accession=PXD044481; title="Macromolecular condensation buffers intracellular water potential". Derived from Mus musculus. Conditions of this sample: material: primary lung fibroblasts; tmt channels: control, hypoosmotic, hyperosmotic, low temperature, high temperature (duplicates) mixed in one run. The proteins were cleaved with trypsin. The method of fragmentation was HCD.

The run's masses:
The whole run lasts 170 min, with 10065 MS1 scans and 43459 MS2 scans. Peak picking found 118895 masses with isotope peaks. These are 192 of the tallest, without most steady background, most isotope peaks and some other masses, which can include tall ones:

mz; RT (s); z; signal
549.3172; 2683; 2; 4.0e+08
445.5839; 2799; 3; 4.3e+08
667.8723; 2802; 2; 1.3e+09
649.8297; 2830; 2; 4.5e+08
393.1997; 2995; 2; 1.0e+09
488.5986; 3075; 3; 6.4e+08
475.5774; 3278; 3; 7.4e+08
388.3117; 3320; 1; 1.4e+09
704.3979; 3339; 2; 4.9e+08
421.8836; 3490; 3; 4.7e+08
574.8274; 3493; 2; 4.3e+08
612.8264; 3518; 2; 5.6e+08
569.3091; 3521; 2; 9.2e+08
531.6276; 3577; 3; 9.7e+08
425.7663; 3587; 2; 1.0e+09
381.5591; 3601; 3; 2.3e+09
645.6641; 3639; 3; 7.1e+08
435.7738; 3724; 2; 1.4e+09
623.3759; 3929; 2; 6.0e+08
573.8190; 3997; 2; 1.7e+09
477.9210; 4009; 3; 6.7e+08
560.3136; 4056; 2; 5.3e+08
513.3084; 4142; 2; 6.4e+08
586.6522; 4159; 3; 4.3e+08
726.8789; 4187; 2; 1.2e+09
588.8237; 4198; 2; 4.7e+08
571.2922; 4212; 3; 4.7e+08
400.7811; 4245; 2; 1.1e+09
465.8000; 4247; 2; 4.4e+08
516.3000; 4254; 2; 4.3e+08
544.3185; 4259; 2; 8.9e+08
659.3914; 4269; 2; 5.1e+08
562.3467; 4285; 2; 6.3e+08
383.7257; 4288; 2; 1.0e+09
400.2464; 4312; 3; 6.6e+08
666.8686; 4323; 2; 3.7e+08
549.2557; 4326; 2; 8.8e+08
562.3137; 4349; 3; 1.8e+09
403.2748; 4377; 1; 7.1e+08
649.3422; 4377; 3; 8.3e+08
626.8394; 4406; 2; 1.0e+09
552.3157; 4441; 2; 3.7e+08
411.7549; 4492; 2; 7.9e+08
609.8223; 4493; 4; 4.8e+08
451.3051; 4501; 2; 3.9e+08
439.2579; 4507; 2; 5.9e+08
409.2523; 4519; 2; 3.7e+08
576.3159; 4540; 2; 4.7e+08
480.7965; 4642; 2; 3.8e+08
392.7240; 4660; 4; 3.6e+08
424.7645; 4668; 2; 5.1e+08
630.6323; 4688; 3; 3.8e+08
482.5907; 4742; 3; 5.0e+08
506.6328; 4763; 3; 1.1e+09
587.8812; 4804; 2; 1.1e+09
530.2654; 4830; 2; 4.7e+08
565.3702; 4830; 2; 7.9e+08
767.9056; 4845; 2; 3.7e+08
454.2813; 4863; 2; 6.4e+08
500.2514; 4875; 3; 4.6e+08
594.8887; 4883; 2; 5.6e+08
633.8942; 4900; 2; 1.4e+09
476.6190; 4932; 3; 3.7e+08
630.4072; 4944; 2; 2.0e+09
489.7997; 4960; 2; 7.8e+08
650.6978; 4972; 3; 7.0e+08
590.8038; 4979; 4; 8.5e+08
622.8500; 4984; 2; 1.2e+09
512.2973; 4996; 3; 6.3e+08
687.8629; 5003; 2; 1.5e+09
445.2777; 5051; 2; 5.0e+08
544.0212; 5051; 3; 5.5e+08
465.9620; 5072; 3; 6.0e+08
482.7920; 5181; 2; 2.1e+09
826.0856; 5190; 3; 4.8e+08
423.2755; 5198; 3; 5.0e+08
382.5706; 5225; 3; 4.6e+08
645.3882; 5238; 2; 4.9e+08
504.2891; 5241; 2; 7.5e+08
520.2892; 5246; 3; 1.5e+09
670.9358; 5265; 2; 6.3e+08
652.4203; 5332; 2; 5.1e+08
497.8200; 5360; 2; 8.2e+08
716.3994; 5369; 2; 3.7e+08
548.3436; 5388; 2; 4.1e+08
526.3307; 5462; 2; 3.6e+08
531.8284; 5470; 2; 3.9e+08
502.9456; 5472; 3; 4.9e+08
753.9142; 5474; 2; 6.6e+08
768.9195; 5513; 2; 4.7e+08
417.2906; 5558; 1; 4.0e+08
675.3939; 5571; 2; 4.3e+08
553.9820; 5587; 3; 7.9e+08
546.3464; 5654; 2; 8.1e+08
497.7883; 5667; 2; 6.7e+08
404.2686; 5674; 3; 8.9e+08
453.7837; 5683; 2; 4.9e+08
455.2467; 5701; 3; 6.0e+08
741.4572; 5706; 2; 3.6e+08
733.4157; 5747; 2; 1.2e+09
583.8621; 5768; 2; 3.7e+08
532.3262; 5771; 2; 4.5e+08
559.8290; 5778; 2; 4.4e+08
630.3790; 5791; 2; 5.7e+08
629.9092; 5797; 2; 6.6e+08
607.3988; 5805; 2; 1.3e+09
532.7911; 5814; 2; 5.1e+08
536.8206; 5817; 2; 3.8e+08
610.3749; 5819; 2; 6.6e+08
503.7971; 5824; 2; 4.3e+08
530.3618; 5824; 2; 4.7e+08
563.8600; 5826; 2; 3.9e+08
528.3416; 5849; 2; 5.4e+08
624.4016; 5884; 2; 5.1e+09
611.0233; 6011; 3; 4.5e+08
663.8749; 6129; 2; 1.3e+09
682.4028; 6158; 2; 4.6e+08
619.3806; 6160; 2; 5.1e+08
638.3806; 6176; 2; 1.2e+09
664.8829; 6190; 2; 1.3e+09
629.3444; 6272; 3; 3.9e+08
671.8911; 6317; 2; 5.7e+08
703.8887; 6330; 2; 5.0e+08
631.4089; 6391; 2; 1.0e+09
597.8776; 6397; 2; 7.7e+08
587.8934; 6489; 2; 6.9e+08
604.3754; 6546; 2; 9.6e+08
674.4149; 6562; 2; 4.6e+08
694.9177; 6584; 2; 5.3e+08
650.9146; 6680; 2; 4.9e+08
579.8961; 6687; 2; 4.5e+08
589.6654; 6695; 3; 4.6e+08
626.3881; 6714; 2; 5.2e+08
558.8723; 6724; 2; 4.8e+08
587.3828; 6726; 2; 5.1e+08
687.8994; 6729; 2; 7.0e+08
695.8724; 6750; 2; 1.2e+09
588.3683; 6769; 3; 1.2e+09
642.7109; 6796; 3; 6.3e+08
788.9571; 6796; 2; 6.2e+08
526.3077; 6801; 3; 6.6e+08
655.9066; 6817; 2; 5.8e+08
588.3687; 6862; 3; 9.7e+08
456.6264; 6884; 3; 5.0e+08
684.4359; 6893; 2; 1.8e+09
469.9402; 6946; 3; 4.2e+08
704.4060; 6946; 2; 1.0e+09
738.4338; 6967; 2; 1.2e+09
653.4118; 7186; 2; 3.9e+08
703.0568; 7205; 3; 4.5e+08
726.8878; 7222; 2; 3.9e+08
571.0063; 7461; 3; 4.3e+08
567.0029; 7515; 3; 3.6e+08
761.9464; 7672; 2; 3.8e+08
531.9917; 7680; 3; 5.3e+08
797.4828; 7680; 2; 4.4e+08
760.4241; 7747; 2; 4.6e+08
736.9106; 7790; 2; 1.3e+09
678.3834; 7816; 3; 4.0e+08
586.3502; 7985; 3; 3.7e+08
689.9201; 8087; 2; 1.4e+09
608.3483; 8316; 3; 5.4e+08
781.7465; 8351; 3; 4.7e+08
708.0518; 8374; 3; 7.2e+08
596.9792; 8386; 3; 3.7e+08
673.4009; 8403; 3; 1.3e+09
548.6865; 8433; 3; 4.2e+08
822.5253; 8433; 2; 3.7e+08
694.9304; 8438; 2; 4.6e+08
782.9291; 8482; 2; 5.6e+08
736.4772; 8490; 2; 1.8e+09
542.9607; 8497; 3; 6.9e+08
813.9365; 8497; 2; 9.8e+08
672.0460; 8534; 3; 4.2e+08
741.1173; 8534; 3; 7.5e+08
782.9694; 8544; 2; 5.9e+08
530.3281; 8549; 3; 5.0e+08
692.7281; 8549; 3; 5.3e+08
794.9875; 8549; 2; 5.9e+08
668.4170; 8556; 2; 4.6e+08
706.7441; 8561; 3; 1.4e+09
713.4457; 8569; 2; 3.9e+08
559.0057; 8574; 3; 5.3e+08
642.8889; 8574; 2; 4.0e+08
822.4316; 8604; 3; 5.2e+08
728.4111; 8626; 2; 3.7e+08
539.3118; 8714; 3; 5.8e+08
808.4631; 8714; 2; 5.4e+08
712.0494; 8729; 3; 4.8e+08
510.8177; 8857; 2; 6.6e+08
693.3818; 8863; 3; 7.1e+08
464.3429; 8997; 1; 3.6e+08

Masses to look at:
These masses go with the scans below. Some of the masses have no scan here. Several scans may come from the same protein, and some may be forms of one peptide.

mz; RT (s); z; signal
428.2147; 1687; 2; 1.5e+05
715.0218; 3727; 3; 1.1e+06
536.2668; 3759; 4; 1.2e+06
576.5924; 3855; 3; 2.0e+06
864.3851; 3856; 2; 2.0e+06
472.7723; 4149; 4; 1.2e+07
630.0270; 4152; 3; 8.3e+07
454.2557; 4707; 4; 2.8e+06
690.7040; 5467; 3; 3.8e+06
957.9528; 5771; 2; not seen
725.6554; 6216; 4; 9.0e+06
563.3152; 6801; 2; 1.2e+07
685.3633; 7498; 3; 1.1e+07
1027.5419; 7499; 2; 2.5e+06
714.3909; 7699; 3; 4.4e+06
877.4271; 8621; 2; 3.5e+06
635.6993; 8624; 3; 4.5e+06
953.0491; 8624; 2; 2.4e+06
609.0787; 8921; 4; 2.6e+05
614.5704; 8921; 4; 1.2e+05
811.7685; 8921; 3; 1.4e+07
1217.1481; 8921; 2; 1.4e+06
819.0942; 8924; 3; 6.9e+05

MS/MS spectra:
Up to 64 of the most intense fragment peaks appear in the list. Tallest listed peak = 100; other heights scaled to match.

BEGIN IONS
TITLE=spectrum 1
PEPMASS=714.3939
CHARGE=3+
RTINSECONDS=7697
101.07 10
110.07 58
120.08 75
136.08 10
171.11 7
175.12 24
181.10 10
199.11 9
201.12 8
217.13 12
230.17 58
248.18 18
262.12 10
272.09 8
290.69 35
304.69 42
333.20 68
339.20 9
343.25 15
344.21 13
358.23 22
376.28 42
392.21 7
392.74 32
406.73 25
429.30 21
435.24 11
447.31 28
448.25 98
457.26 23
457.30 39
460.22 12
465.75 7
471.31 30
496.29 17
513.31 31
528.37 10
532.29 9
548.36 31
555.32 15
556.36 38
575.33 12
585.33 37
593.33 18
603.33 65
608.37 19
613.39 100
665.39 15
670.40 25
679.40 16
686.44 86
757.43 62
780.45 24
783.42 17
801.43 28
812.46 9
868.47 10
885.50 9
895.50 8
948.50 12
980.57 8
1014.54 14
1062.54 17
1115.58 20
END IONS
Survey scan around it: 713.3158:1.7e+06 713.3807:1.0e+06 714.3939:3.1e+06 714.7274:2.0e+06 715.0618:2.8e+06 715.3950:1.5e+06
Peptide call: [TMT6plex]-QLHGFTITEQPFPLQR
ID confidence: 0.99
Alternatives: -
Fragment matches: {"448.25": "b6-H2O²⁺", "120.08": "imm(F)", "333.20": "b4²⁺", "757.43": "y6", "110.07": "imm(H)", "230.17": "tag ion", "304.69": "b3²⁺", "513.31": "y4", "471.31": "b2", "406.73": "b5²⁺", "175.12": "y1", "457.26": "b6²⁺", "358.23": "b1", "1115.58": "y9", "608.37": "b3", "496.29": "y4-NH3", "555.32": "b8-H2O²⁺", "665.39": "b4", "1014.54": "y8", "101.07": "imm(Q)", "868.47": "y7-NH3", "885.50": "y7", "339.20": "int. PLQ", "812.46": "b5", "895.50": "b6-H2O"}

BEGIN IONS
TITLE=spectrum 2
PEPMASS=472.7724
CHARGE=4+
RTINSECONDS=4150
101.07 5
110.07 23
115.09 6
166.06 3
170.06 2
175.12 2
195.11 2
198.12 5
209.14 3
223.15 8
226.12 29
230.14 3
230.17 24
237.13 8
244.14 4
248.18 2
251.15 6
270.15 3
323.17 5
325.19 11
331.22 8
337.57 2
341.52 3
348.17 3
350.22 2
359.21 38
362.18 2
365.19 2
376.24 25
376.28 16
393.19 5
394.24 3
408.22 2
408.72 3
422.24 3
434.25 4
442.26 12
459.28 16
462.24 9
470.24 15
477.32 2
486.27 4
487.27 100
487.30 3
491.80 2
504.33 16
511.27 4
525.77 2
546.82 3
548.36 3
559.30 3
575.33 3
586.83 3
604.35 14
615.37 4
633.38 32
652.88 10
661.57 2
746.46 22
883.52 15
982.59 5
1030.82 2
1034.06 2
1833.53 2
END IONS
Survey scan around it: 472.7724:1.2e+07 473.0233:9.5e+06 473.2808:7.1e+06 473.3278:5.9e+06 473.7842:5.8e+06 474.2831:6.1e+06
Peptide call: [TMT6plex]-EQPPPQVHIEQK[TMT6plex]
ID confidence: 0.99
Alternatives: -
Fragment matches: {"487.27": "b2", "359.21": "b1", "633.38": "y3", "226.12": "int. QP", "230.17": "tag ion", "110.07": "imm(H)", "746.46": "y4", "459.28": "a2", "376.28": "y1", "504.33": "y2", "883.52": "y5", "470.24": "b2-NH3", "604.35": "y8²⁺", "442.26": "y5²⁺", "325.19": "int. PQV", "652.88": "y9²⁺", "462.24": "int. PQVH", "331.22": "a1", "223.15": "int. HI-CO", "237.13": "int. VH", "251.15": "int. HI", "982.59": "y6", "323.17": "int. QPP", "101.07": "imm(Q)", "198.12": "int. QP-CO", "615.37": "y3-H2O", "209.14": "int. VH-CO", "559.30": "int. PPQVH", "487.30": "y2-NH3", "546.82": "y7-H2O²⁺", "422.24": "int. PPQV", "575.33": "int. PQVHI", "365.19": "int. QVH", "350.22": "int. VHI", "491.80": "y6²⁺", "195.11": "int. PP"}

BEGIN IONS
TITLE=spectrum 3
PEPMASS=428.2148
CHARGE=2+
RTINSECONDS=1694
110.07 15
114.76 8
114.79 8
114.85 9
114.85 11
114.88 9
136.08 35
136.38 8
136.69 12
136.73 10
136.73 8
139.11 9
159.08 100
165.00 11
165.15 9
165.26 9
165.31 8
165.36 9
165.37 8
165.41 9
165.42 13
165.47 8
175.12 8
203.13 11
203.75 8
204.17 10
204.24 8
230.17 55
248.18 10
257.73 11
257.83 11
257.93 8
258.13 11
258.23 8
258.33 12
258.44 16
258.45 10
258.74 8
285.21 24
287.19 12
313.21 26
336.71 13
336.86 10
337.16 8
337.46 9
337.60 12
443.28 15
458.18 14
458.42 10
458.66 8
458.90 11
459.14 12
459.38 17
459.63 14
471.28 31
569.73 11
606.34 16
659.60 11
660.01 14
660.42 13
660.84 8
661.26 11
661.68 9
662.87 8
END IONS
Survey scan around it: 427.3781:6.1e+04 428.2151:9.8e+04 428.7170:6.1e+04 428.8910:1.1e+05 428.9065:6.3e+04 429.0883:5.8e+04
Peptide call: not identified

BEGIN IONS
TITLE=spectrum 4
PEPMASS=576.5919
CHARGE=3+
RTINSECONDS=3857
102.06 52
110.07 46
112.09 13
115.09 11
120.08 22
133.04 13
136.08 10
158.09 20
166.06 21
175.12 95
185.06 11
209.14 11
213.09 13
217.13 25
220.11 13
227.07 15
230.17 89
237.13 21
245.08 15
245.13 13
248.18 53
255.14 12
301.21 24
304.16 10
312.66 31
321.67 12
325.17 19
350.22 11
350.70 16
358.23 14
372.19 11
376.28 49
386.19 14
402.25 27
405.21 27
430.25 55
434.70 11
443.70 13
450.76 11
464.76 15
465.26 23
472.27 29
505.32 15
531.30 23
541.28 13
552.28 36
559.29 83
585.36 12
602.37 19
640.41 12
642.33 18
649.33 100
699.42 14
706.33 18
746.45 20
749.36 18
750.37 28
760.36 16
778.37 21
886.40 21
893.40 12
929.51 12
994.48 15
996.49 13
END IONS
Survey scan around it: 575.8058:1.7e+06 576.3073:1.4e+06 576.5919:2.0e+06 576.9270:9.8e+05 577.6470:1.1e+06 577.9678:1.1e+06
Peptide call: [TMT6plex]-AEEM[Oxidation]EDEPFTER
ID confidence: 0.99
Alternatives: -
Fragment matches: {"649.33": "y5", "175.12": "y1", "230.17": "tag ion", "559.29": "b3", "430.25": "b2", "102.06": "imm(E)", "552.28": "y4", "405.21": "y3", "301.21": "b1", "531.30": "a3", "120.08": "imm(F)", "886.40": "b6-CH4SO", "778.37": "y6", "158.09": "y1-NH3", "325.17": "y5²⁺", "642.33": "b4-CH4SO", "706.33": "b4", "760.36": "y6-H2O", "541.28": "b3-H2O", "112.09": "imm(R-NH3)", "893.40": "y7", "304.16": "y2"}

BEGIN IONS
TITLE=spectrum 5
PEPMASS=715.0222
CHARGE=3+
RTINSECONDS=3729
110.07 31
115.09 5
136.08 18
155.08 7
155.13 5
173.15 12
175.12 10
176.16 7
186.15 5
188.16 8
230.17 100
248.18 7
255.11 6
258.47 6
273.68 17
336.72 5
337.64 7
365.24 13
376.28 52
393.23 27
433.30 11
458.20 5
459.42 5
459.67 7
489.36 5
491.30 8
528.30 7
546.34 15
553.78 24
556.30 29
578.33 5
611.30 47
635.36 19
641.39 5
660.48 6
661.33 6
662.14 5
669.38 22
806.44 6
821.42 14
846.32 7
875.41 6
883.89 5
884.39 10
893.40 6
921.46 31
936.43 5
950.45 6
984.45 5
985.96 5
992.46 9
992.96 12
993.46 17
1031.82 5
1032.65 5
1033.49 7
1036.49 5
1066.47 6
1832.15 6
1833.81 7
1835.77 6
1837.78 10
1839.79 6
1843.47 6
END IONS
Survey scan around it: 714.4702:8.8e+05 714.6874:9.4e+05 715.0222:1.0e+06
Peptide call: [TMT6plex]-YYLHDDREGEGSDK[TMT6plex] with an M+1 precursor
ID confidence: 0.99
Alternatives: -
Fragment matches: {"230.17": "tag ion", "376.28": "y1", "611.30": "y9²⁺", "110.07": "imm(H)", "921.46": "b5", "556.30": "b2", "393.23": "b1", "553.78": "y8²⁺", "669.38": "b3", "635.36": "y4", "136.08": "imm(Y)", "821.42": "y6", "365.24": "a1", "884.39": "b13²⁺ 13C", "491.30": "y2", "528.30": "a2", "950.45": "y7", "806.44": "b4", "875.41": "y13²⁺", "458.20": "int. DREG", "641.39": "a3", "883.89": "b13²⁺", "1036.49": "b6", "578.33": "y3"}

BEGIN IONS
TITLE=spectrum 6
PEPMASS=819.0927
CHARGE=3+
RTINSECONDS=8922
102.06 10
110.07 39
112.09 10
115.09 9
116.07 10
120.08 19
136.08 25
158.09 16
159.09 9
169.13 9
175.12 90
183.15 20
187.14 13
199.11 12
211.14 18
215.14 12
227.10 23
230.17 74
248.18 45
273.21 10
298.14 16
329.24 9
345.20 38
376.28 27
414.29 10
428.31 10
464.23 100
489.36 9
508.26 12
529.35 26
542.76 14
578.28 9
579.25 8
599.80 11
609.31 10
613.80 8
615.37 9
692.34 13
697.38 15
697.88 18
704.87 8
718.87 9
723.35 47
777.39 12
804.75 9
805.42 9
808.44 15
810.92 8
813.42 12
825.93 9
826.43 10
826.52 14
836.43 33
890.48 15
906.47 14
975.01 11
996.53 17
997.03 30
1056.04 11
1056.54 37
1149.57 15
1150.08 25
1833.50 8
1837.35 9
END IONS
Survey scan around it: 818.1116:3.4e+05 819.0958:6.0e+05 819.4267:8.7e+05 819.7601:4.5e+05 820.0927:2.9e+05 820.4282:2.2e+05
Peptide call: [TMT6plex]-DYTNLPEAAPLLTILDMSAR plus a sodium ion in place of a proton (+21.982 Da), site not determined
ID confidence: 0.90
Alternatives: -
Fragment matches: {"464.23": "y4", "175.12": "y1", "230.17": "tag ion", "723.35": "b4", "345.20": "b1", "836.43": "b5", "136.08": "imm(Y)", "158.09": "y1-NH3", "808.44": "a5", "906.47": "y8", "692.34": "y6", "508.26": "b2", "813.42": "precursor-NH3³⁺", "1056.04": "y19²⁺", "609.31": "b3", "112.09": "imm(R-NH3)", "805.42": "y7", "579.25": "y5"}

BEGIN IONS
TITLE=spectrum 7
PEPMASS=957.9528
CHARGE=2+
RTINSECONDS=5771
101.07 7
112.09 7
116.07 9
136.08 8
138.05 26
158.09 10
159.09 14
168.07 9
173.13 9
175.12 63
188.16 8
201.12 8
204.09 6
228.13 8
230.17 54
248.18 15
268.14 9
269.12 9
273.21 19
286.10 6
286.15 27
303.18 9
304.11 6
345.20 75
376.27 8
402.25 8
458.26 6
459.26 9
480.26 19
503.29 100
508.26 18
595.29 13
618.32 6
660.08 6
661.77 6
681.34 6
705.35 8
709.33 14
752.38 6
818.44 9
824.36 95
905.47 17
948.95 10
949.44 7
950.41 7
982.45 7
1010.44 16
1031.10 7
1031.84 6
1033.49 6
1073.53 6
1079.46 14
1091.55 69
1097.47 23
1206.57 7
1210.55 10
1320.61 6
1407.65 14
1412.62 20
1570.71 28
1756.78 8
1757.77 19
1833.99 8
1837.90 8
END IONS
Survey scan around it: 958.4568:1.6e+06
Peptide call: [TMT6plex]-DYSNDWSLSDTVQR
ID confidence: 0.99
Alternatives: -
Fragment matches: {"503.29": "y4", "824.36": "b5", "345.20": "b1", "1091.55": "y9", "175.12": "y1", "230.17": "tag ion", "1570.71": "y13", "286.15": "y2-NH3", "1097.47": "b7", "1412.62": "b10", "480.26": "a2", "508.26": "b2", "905.47": "y8", "1010.44": "b6", "1079.46": "b7-H2O", "1407.65": "y12", "709.33": "b4", "159.09": "imm(W)", "595.29": "b3", "948.95": "precursor-H2O²⁺", "158.09": "y1-NH3", "1210.55": "b8", "303.18": "y2", "818.44": "y7", "173.13": "int. SL-CO", "201.12": "int. SL", "136.08": "imm(Y)", "228.13": "int. VQ", "705.35": "y6", "402.25": "y3", "112.09": "imm(R-NH3)", "1206.57": "y10", "949.44": "precursor-NH3²⁺", "101.07": "imm(Q)", "982.45": "a6", "304.11": "int. SDT", "286.10": "int. SDT-H2O", "1320.61": "y11", "681.34": "a4", "1073.53": "y9-H2O", "618.32": "y5"}

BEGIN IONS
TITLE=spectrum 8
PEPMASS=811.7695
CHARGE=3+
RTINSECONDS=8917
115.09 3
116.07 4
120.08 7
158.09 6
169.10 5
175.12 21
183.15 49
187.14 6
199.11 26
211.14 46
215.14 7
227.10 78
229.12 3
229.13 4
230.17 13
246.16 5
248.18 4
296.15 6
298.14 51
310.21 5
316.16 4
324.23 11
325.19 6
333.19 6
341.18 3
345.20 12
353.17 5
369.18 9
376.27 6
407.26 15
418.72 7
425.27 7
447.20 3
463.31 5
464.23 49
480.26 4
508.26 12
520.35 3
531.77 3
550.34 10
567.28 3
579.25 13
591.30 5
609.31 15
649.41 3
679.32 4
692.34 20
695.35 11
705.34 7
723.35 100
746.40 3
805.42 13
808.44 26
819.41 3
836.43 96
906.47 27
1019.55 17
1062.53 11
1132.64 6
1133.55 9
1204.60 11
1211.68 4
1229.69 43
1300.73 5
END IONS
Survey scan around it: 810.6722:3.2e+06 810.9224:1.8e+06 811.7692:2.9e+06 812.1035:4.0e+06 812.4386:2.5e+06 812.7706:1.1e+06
Against scan 6, the neutral mass is about 21.97 Da lighter. Recurring here: scan 6's b4, b5, y1, y4, y5, y6, y7 and y8.
Peptide call: [TMT6plex]-DYTNLPEAAPLLTILDMSAR
ID confidence: 0.99
Alternatives: -
Fragment matches: {"723.35": "b4", "836.43": "b5", "227.10": "int. PE", "298.14": "int. PEA", "183.15": "int. LP-CO", "464.23": "y4", "211.14": "int. LP", "1229.69": "y11", "906.47": "y8", "199.11": "int. PE-CO", "808.44": "a5", "175.12": "y1", "692.34": "y6", "1019.55": "y9", "609.31": "b3", "230.17": "tag ion", "579.25": "y5", "805.42": "y7", "508.26": "b2", "345.20": "b1", "1204.60": "b9", "695.35": "a4", "324.23": "int. PLL", "1062.53": "b7", "369.18": "int. PEAA", "215.14": "int. LT", "425.27": "int. PLLT", "705.34": "b4-H2O", "187.14": "int. LT-CO", "158.09": "y1-NH3", "1132.64": "y10", "325.19": "int. NLP", "333.19": "y3", "169.10": "int. AP", "246.16": "y2", "591.30": "b3-H2O", "1300.73": "y12", "316.16": "y3-NH3", "480.26": "a2", "229.13": "y2-NH3", "1211.68": "y11-H2O", "819.41": "b5-NH3", "447.20": "y4-NH3", "229.12": "int. LD"}

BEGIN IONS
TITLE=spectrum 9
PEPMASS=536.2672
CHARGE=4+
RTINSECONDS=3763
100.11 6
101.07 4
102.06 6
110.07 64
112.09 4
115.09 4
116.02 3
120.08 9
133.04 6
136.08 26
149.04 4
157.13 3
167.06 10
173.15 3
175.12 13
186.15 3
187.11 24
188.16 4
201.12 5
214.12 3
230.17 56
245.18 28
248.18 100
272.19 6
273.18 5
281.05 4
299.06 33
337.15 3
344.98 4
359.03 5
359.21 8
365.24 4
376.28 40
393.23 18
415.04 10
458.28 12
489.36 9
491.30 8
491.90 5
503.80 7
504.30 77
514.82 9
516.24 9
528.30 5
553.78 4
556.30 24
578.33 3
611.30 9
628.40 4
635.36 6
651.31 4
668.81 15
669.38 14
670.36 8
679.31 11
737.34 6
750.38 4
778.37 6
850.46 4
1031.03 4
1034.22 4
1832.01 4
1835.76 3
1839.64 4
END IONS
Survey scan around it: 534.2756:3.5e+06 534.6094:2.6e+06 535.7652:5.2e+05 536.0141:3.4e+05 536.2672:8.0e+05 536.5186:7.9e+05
Peptide call: [TMT6plex]-YYLHDDREGEGSDK[TMT6plex]
ID confidence: 0.99
Alternatives: -
Fragment matches: {"110.07": "imm(H)", "230.17": "tag ion", "376.28": "y1", "136.08": "imm(Y)", "556.30": "b2", "393.23": "b1", "668.81": "y10²⁺", "669.38": "b3", "611.30": "y9²⁺", "491.30": "y2", "635.36": "y4", "737.34": "y11²⁺", "102.06": "imm(E)", "491.90": "y11³⁺", "528.30": "a2", "365.24": "a1", "553.78": "y8²⁺", "112.09": "imm(R-NH3)", "578.33": "y3"}

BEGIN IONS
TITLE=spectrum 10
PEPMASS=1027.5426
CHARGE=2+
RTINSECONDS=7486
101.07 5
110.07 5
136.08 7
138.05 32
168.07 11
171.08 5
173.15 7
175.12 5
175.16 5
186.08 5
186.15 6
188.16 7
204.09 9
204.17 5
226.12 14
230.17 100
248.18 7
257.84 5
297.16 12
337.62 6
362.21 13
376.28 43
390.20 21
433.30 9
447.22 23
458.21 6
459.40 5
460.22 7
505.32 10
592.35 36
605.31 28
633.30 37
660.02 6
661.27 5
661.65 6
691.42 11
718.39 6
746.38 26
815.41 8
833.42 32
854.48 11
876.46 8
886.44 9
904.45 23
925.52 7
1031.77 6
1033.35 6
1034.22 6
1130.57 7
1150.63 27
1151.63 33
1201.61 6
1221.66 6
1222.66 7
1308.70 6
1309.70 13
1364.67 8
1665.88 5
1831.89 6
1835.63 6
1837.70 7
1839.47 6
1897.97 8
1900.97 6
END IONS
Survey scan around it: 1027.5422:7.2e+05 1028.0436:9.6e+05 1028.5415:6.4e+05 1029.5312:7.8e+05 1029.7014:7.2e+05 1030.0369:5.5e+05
Peptide call: [TMT6plex]-C[Carbamidomethyl]GWLSAPQAYVSEK[TMT6plex]
ID confidence: 0.99
Alternatives: -
Fragment matches: {"230.17": "tag ion", "376.28": "y1", "633.30": "b3", "592.35": "y3", "1151.63": "y8 13C", "833.42": "b5", "605.31": "a3", "1150.63": "y8", "746.38": "b4", "904.45": "b6", "447.22": "b2", "390.20": "b1", "226.12": "int. PQ", "362.21": "a1", "297.16": "int. APQ", "854.48": "y5", "691.42": "y4", "505.32": "y2", "886.44": "b6-H2O", "876.46": "a6", "815.41": "b5-H2O", "1222.66": "y9 13C", "925.52": "y6", "136.08": "imm(Y)", "460.22": "int. PQAY", "718.39": "a4", "1308.70": "y10", "1221.66": "y9", "101.07": "imm(Q)"}

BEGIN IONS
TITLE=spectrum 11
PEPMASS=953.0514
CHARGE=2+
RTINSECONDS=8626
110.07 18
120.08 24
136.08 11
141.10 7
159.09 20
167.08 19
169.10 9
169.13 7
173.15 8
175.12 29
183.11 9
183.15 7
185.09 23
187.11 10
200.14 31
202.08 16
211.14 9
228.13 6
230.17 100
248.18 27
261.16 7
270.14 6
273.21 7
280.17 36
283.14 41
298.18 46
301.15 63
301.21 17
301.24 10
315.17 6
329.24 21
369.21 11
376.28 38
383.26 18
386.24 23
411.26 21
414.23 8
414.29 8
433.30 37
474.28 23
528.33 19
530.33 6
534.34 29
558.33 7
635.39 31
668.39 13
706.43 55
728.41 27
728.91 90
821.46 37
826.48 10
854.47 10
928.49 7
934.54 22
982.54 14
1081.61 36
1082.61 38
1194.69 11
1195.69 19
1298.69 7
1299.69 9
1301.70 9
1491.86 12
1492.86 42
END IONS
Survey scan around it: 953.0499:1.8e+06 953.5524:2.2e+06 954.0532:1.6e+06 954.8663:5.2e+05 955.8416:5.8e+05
Peptide call: VSNIPSLIFLDATTGK[TMT6plex]
ID confidence: 0.99
Alternatives: -
Fragment matches: {"230.17": "tag ion", "301.15": "b3", "706.43": "y5", "298.18": "int. IPS", "283.14": "b3-H2O", "1082.61": "y8 13C", "376.28": "y1", "821.46": "y6", "433.30": "y2", "1081.61": "y8", "280.17": "int. IPS-H2O", "635.39": "y4", "534.34": "y3", "120.08": "imm(F)", "386.24": "a4", "934.54": "y7", "411.26": "int. IPSL", "1491.86": "y12", "1194.69": "y9", "187.11": "b2", "169.10": "b2-H2O", "414.23": "b4", "558.33": "int. PSLIF", "315.17": "int. SNI"}

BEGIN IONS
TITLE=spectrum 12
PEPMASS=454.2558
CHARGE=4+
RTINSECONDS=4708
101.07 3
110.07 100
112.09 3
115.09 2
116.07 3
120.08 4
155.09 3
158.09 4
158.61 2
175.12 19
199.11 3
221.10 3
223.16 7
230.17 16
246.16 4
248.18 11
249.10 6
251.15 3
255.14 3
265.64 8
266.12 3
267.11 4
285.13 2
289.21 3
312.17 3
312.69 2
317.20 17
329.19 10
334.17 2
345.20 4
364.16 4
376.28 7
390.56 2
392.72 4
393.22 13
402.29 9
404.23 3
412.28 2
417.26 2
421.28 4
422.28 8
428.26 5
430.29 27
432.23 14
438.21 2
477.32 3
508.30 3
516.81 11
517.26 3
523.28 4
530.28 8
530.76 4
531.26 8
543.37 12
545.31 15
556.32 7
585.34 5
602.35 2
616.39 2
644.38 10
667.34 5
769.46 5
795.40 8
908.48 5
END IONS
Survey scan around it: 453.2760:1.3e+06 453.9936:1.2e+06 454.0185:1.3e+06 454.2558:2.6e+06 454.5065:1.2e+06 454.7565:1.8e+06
Peptide call: [TMT6plex]-SLLPEHIQHHFAR
ID confidence: 0.99
Alternatives: -
Fragment matches: {"110.07": "imm(H)", "430.29": "b2", "175.12": "y1", "317.20": "b1", "230.17": "tag ion", "393.22": "y3", "543.37": "b3", "402.29": "a2", "795.40": "y6", "530.28": "y4", "265.64": "y4²⁺", "223.16": "int. HI-CO", "249.10": "int. EH-H2O", "667.34": "y5", "769.46": "b5", "908.48": "y7", "246.16": "y2", "120.08": "imm(F)", "158.09": "y1-NH3", "523.28": "y8²⁺", "267.11": "int. EH", "364.16": "int. PEH", "251.15": "int. HI", "266.12": "int. QH", "289.21": "a1", "101.07": "imm(Q)", "112.09": "imm(R-NH3)", "334.17": "y5²⁺", "412.28": "b2-H2O", "285.13": "int. HF"}

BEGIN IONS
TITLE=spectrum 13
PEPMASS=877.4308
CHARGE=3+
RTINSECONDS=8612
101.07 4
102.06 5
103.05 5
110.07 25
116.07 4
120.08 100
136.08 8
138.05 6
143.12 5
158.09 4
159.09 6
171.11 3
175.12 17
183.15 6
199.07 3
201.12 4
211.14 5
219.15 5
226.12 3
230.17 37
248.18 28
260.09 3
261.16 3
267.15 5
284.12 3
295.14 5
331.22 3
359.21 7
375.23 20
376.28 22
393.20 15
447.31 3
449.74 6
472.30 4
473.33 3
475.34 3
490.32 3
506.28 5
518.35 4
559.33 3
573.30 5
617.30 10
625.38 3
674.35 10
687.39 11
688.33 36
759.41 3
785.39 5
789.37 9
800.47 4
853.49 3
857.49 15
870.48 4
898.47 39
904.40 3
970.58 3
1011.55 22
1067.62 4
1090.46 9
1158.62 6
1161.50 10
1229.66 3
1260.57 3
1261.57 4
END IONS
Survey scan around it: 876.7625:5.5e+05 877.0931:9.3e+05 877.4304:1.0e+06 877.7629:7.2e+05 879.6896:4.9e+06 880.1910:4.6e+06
Peptide call: [TMT6plex]-EEEAPLLFFVAGEDDM[Oxidation]TDSLR with an M+1 precursor
ID confidence: 0.80
Alternatives: none of these, probability 0.20
Fragment matches: {"120.08": "imm(F)", "898.47": "b6", "230.17": "tag ion", "688.33": "b4", "1011.55": "b7", "375.23": "y3", "175.12": "y1", "1161.50": "y11-CH4SO", "674.35": "y6-CH4SO", "617.30": "b3", "1090.46": "y10-CH4SO", "789.37": "y7-CH4SO", "359.21": "b1", "1158.62": "b8", "183.15": "int. PL-CO", "211.14": "int. PL", "267.15": "int. FF-CO", "295.14": "int. FF", "785.39": "b5", "102.06": "imm(E)", "143.12": "int. VA-CO", "573.30": "y5-H2O", "158.09": "y1-NH3", "1261.57": "y12-CH4SO 13C", "201.12": "int. SL", "870.48": "a6", "171.11": "int. VA", "904.40": "y8-CH4SO", "331.22": "a1", "261.16": "int. LF", "1260.57": "y12-CH4SO"}

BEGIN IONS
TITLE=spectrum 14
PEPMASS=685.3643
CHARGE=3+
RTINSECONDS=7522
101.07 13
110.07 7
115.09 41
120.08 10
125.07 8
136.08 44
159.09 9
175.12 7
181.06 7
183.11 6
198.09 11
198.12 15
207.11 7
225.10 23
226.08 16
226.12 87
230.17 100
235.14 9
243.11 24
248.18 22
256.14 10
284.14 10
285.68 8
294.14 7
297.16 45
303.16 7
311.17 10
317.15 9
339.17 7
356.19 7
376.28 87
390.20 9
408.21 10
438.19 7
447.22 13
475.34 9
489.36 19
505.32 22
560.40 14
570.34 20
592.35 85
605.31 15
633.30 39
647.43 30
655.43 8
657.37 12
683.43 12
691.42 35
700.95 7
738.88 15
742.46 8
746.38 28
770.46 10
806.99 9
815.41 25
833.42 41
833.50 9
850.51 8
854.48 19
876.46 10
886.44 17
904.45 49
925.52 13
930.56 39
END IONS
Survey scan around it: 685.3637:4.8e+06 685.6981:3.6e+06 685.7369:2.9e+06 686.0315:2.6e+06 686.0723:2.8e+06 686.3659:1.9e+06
The same neutral mass as scan 10, in a different charge state. The peaks in common include that scan's b5, b6, y1, y2, y3, y4, y5 and y6.
Peptide call: [TMT6plex]-C[Carbamidomethyl]GWLSAPQAYVSEK[TMT6plex]
ID confidence: 0.99
Alternatives: -
Fragment matches: {"230.17": "tag ion", "376.28": "y1", "226.12": "int. PQ", "592.35": "y3", "904.45": "b6", "297.16": "int. APQ", "136.08": "imm(Y)", "833.42": "b5", "633.30": "b3", "691.42": "y4", "746.38": "b4", "815.41": "b5-H2O", "505.32": "y2", "854.48": "y5", "886.44": "b6-H2O", "605.31": "a3", "198.12": "int. PQ-CO", "101.07": "imm(Q)", "447.22": "b2", "925.52": "y6", "876.46": "a6", "159.09": "imm(W)", "390.20": "b1"}

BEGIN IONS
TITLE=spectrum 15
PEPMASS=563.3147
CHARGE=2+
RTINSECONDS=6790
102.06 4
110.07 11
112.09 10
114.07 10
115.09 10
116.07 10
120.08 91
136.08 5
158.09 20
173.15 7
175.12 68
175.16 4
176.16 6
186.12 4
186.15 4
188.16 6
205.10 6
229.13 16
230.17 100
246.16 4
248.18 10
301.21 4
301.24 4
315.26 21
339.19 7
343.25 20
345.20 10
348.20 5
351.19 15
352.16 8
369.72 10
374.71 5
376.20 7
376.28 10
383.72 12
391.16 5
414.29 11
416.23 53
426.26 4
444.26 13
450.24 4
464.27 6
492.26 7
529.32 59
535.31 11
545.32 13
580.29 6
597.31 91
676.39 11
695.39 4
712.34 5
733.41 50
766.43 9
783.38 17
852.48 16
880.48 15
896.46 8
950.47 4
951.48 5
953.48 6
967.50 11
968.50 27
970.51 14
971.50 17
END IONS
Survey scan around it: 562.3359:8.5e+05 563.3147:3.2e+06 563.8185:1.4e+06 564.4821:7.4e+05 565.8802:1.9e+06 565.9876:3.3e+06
Peptide call: [TMT6plex]-IADFGFAR
ID confidence: 0.99
Alternatives: -
Fragment matches: {"230.17": "tag ion", "597.31": "y5", "120.08": "imm(F)", "175.12": "y1", "529.32": "b3", "733.41": "b5", "315.26": "a1", "158.09": "y1-NH3", "343.25": "b1", "783.38": "y7", "852.48": "a6", "229.13": "y2-NH3", "880.48": "b6", "676.39": "b4", "414.29": "b2", "112.09": "imm(R-NH3)", "352.16": "int. FGF", "376.20": "y3-NH3", "580.29": "y5-NH3", "205.10": "int. FG", "712.34": "y6", "391.16": "int. ADFG", "450.24": "y4", "246.16": "y2"}

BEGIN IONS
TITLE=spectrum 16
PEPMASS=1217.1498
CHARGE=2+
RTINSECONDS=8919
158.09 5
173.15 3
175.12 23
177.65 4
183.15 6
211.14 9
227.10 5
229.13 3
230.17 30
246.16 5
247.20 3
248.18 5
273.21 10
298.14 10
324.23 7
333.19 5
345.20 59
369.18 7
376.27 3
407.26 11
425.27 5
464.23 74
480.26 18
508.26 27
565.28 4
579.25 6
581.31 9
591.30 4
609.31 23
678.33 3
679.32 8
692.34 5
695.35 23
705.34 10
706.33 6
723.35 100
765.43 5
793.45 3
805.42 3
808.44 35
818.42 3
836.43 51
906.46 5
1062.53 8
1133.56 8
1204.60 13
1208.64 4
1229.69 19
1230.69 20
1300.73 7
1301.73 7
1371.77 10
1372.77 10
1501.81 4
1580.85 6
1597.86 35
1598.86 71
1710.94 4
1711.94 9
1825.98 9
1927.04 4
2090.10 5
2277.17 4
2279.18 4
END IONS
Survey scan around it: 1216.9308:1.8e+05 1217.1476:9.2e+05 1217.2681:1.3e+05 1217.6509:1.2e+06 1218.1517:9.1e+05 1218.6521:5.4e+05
The same neutral mass as scan 8, in a different charge state and at about the same time. Recurring here: scan 8's y3, y4, y5, y6, y7, y8, y11 and y12.
Peptide call: [TMT6plex]-DYTNLPEAAPLLTILDMSAR
ID confidence: 0.99
Alternatives: -
Fragment matches: {"723.35": "b4", "464.23": "y4", "345.20": "b1", "836.43": "b5", "1597.86": "y15", "808.44": "a5", "230.17": "tag ion", "508.26": "b2", "175.12": "y1", "609.31": "b3", "695.35": "a4", "1230.69": "y11 13C", "1229.69": "y11", "480.26": "a2", "1204.60": "b9", "298.14": "int. PEA", "705.34": "b4-H2O", "1372.77": "y13 13C", "1371.77": "y13", "211.14": "int. LP", "581.31": "a3", "1133.56": "b8", "1062.53": "b7", "1301.73": "y12 13C", "1300.73": "y12", "369.18": "int. PEAA", "324.23": "int. PLL", "579.25": "y5", "183.15": "int. LP-CO", "706.33": "b4-NH3", "227.10": "int. PE", "425.27": "int. PLLT", "906.46": "y8", "333.19": "y3", "246.16": "y2", "692.34": "y6", "158.09": "y1-NH3", "1208.64": "precursor-NH3²⁺", "591.30": "b3-H2O", "1710.94": "y16", "805.42": "y7", "818.42": "b5-H2O", "229.13": "y2-NH3"}

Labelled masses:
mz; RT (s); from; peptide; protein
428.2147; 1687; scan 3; unknown; -
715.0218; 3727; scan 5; [TMT6plex]-YYLHDDREGEGSDK[TMT6plex] with an M+1 precursor; Thrap3
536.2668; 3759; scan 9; [TMT6plex]-YYLHDDREGEGSDK[TMT6plex]; Thrap3
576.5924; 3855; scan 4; [TMT6plex]-AEEM[Oxidation]EDEPFTER; Thrap3
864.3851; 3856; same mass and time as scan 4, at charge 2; [TMT6plex]-AEEM[Oxidation]EDEPFTER; Thrap3
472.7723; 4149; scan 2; [TMT6plex]-EQPPPQVHIEQK[TMT6plex]; Ecm1
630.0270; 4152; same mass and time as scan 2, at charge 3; [TMT6plex]-EQPPPQVHIEQK[TMT6plex]; Ecm1
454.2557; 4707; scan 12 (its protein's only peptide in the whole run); [TMT6plex]-SLLPEHIQHHFAR; Mipep (rests on one peptide)
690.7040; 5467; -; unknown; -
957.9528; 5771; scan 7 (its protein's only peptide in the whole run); [TMT6plex]-DYSNDWSLSDTVQR; Vipas39 (rests on one peptide)
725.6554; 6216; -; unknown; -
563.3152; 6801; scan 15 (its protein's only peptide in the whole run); [TMT6plex]-IADFGFAR; Ulk1 (or a close relative) (rests on one peptide)
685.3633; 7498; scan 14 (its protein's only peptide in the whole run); [TMT6plex]-C[Carbamidomethyl]GWLSAPQAYVSEK[TMT6plex]; Gbe1 (rests on one peptide)
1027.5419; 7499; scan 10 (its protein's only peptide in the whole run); [TMT6plex]-C[Carbamidomethyl]GWLSAPQAYVSEK[TMT6plex]; Gbe1 (rests on one peptide)
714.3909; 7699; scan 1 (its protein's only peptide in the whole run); [TMT6plex]-QLHGFTITEQPFPLQR; Cep55 (rests on one peptide)
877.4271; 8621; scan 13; [TMT6plex]-EEEAPLLFFVAGEDDM[Oxidation]TDSLR with an M+1 precursor (uncertain); Nxn, if the peptide is right
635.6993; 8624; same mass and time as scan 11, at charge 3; VSNIPSLIFLDATTGK[TMT6plex]; Nxn
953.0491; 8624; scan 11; VSNIPSLIFLDATTGK[TMT6plex]; Nxn
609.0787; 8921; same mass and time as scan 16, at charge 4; [TMT6plex]-DYTNLPEAAPLLTILDMSAR; Nxn
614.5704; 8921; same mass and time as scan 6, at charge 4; [TMT6plex]-DYTNLPEAAPLLTILDMSAR plus a sodium ion in place of a proton (+21.982 Da), site not determined; Nxn
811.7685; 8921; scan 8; [TMT6plex]-DYTNLPEAAPLLTILDMSAR; Nxn
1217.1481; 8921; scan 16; [TMT6plex]-DYTNLPEAAPLLTILDMSAR; Nxn
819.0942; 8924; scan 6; [TMT6plex]-DYTNLPEAAPLLTILDMSAR + a sodium ion in place of a proton (+21.982 Da) (site open); Nxn

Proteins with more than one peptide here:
- Scans 4, 5 and 9: 2 peptides of Thyroid hormone receptor-associated protein 3 (Thrap3, Q569Z6). These scans cover residues 482-493 and 876-889 of its 951 residues.
- Scans 6, 8, 11 and 16: 2 peptides of Nucleoredoxin (Nxn, P97346). These scans cover residues 129-144 and 384-403 of its 435 residues. Scan 13 may belong here too.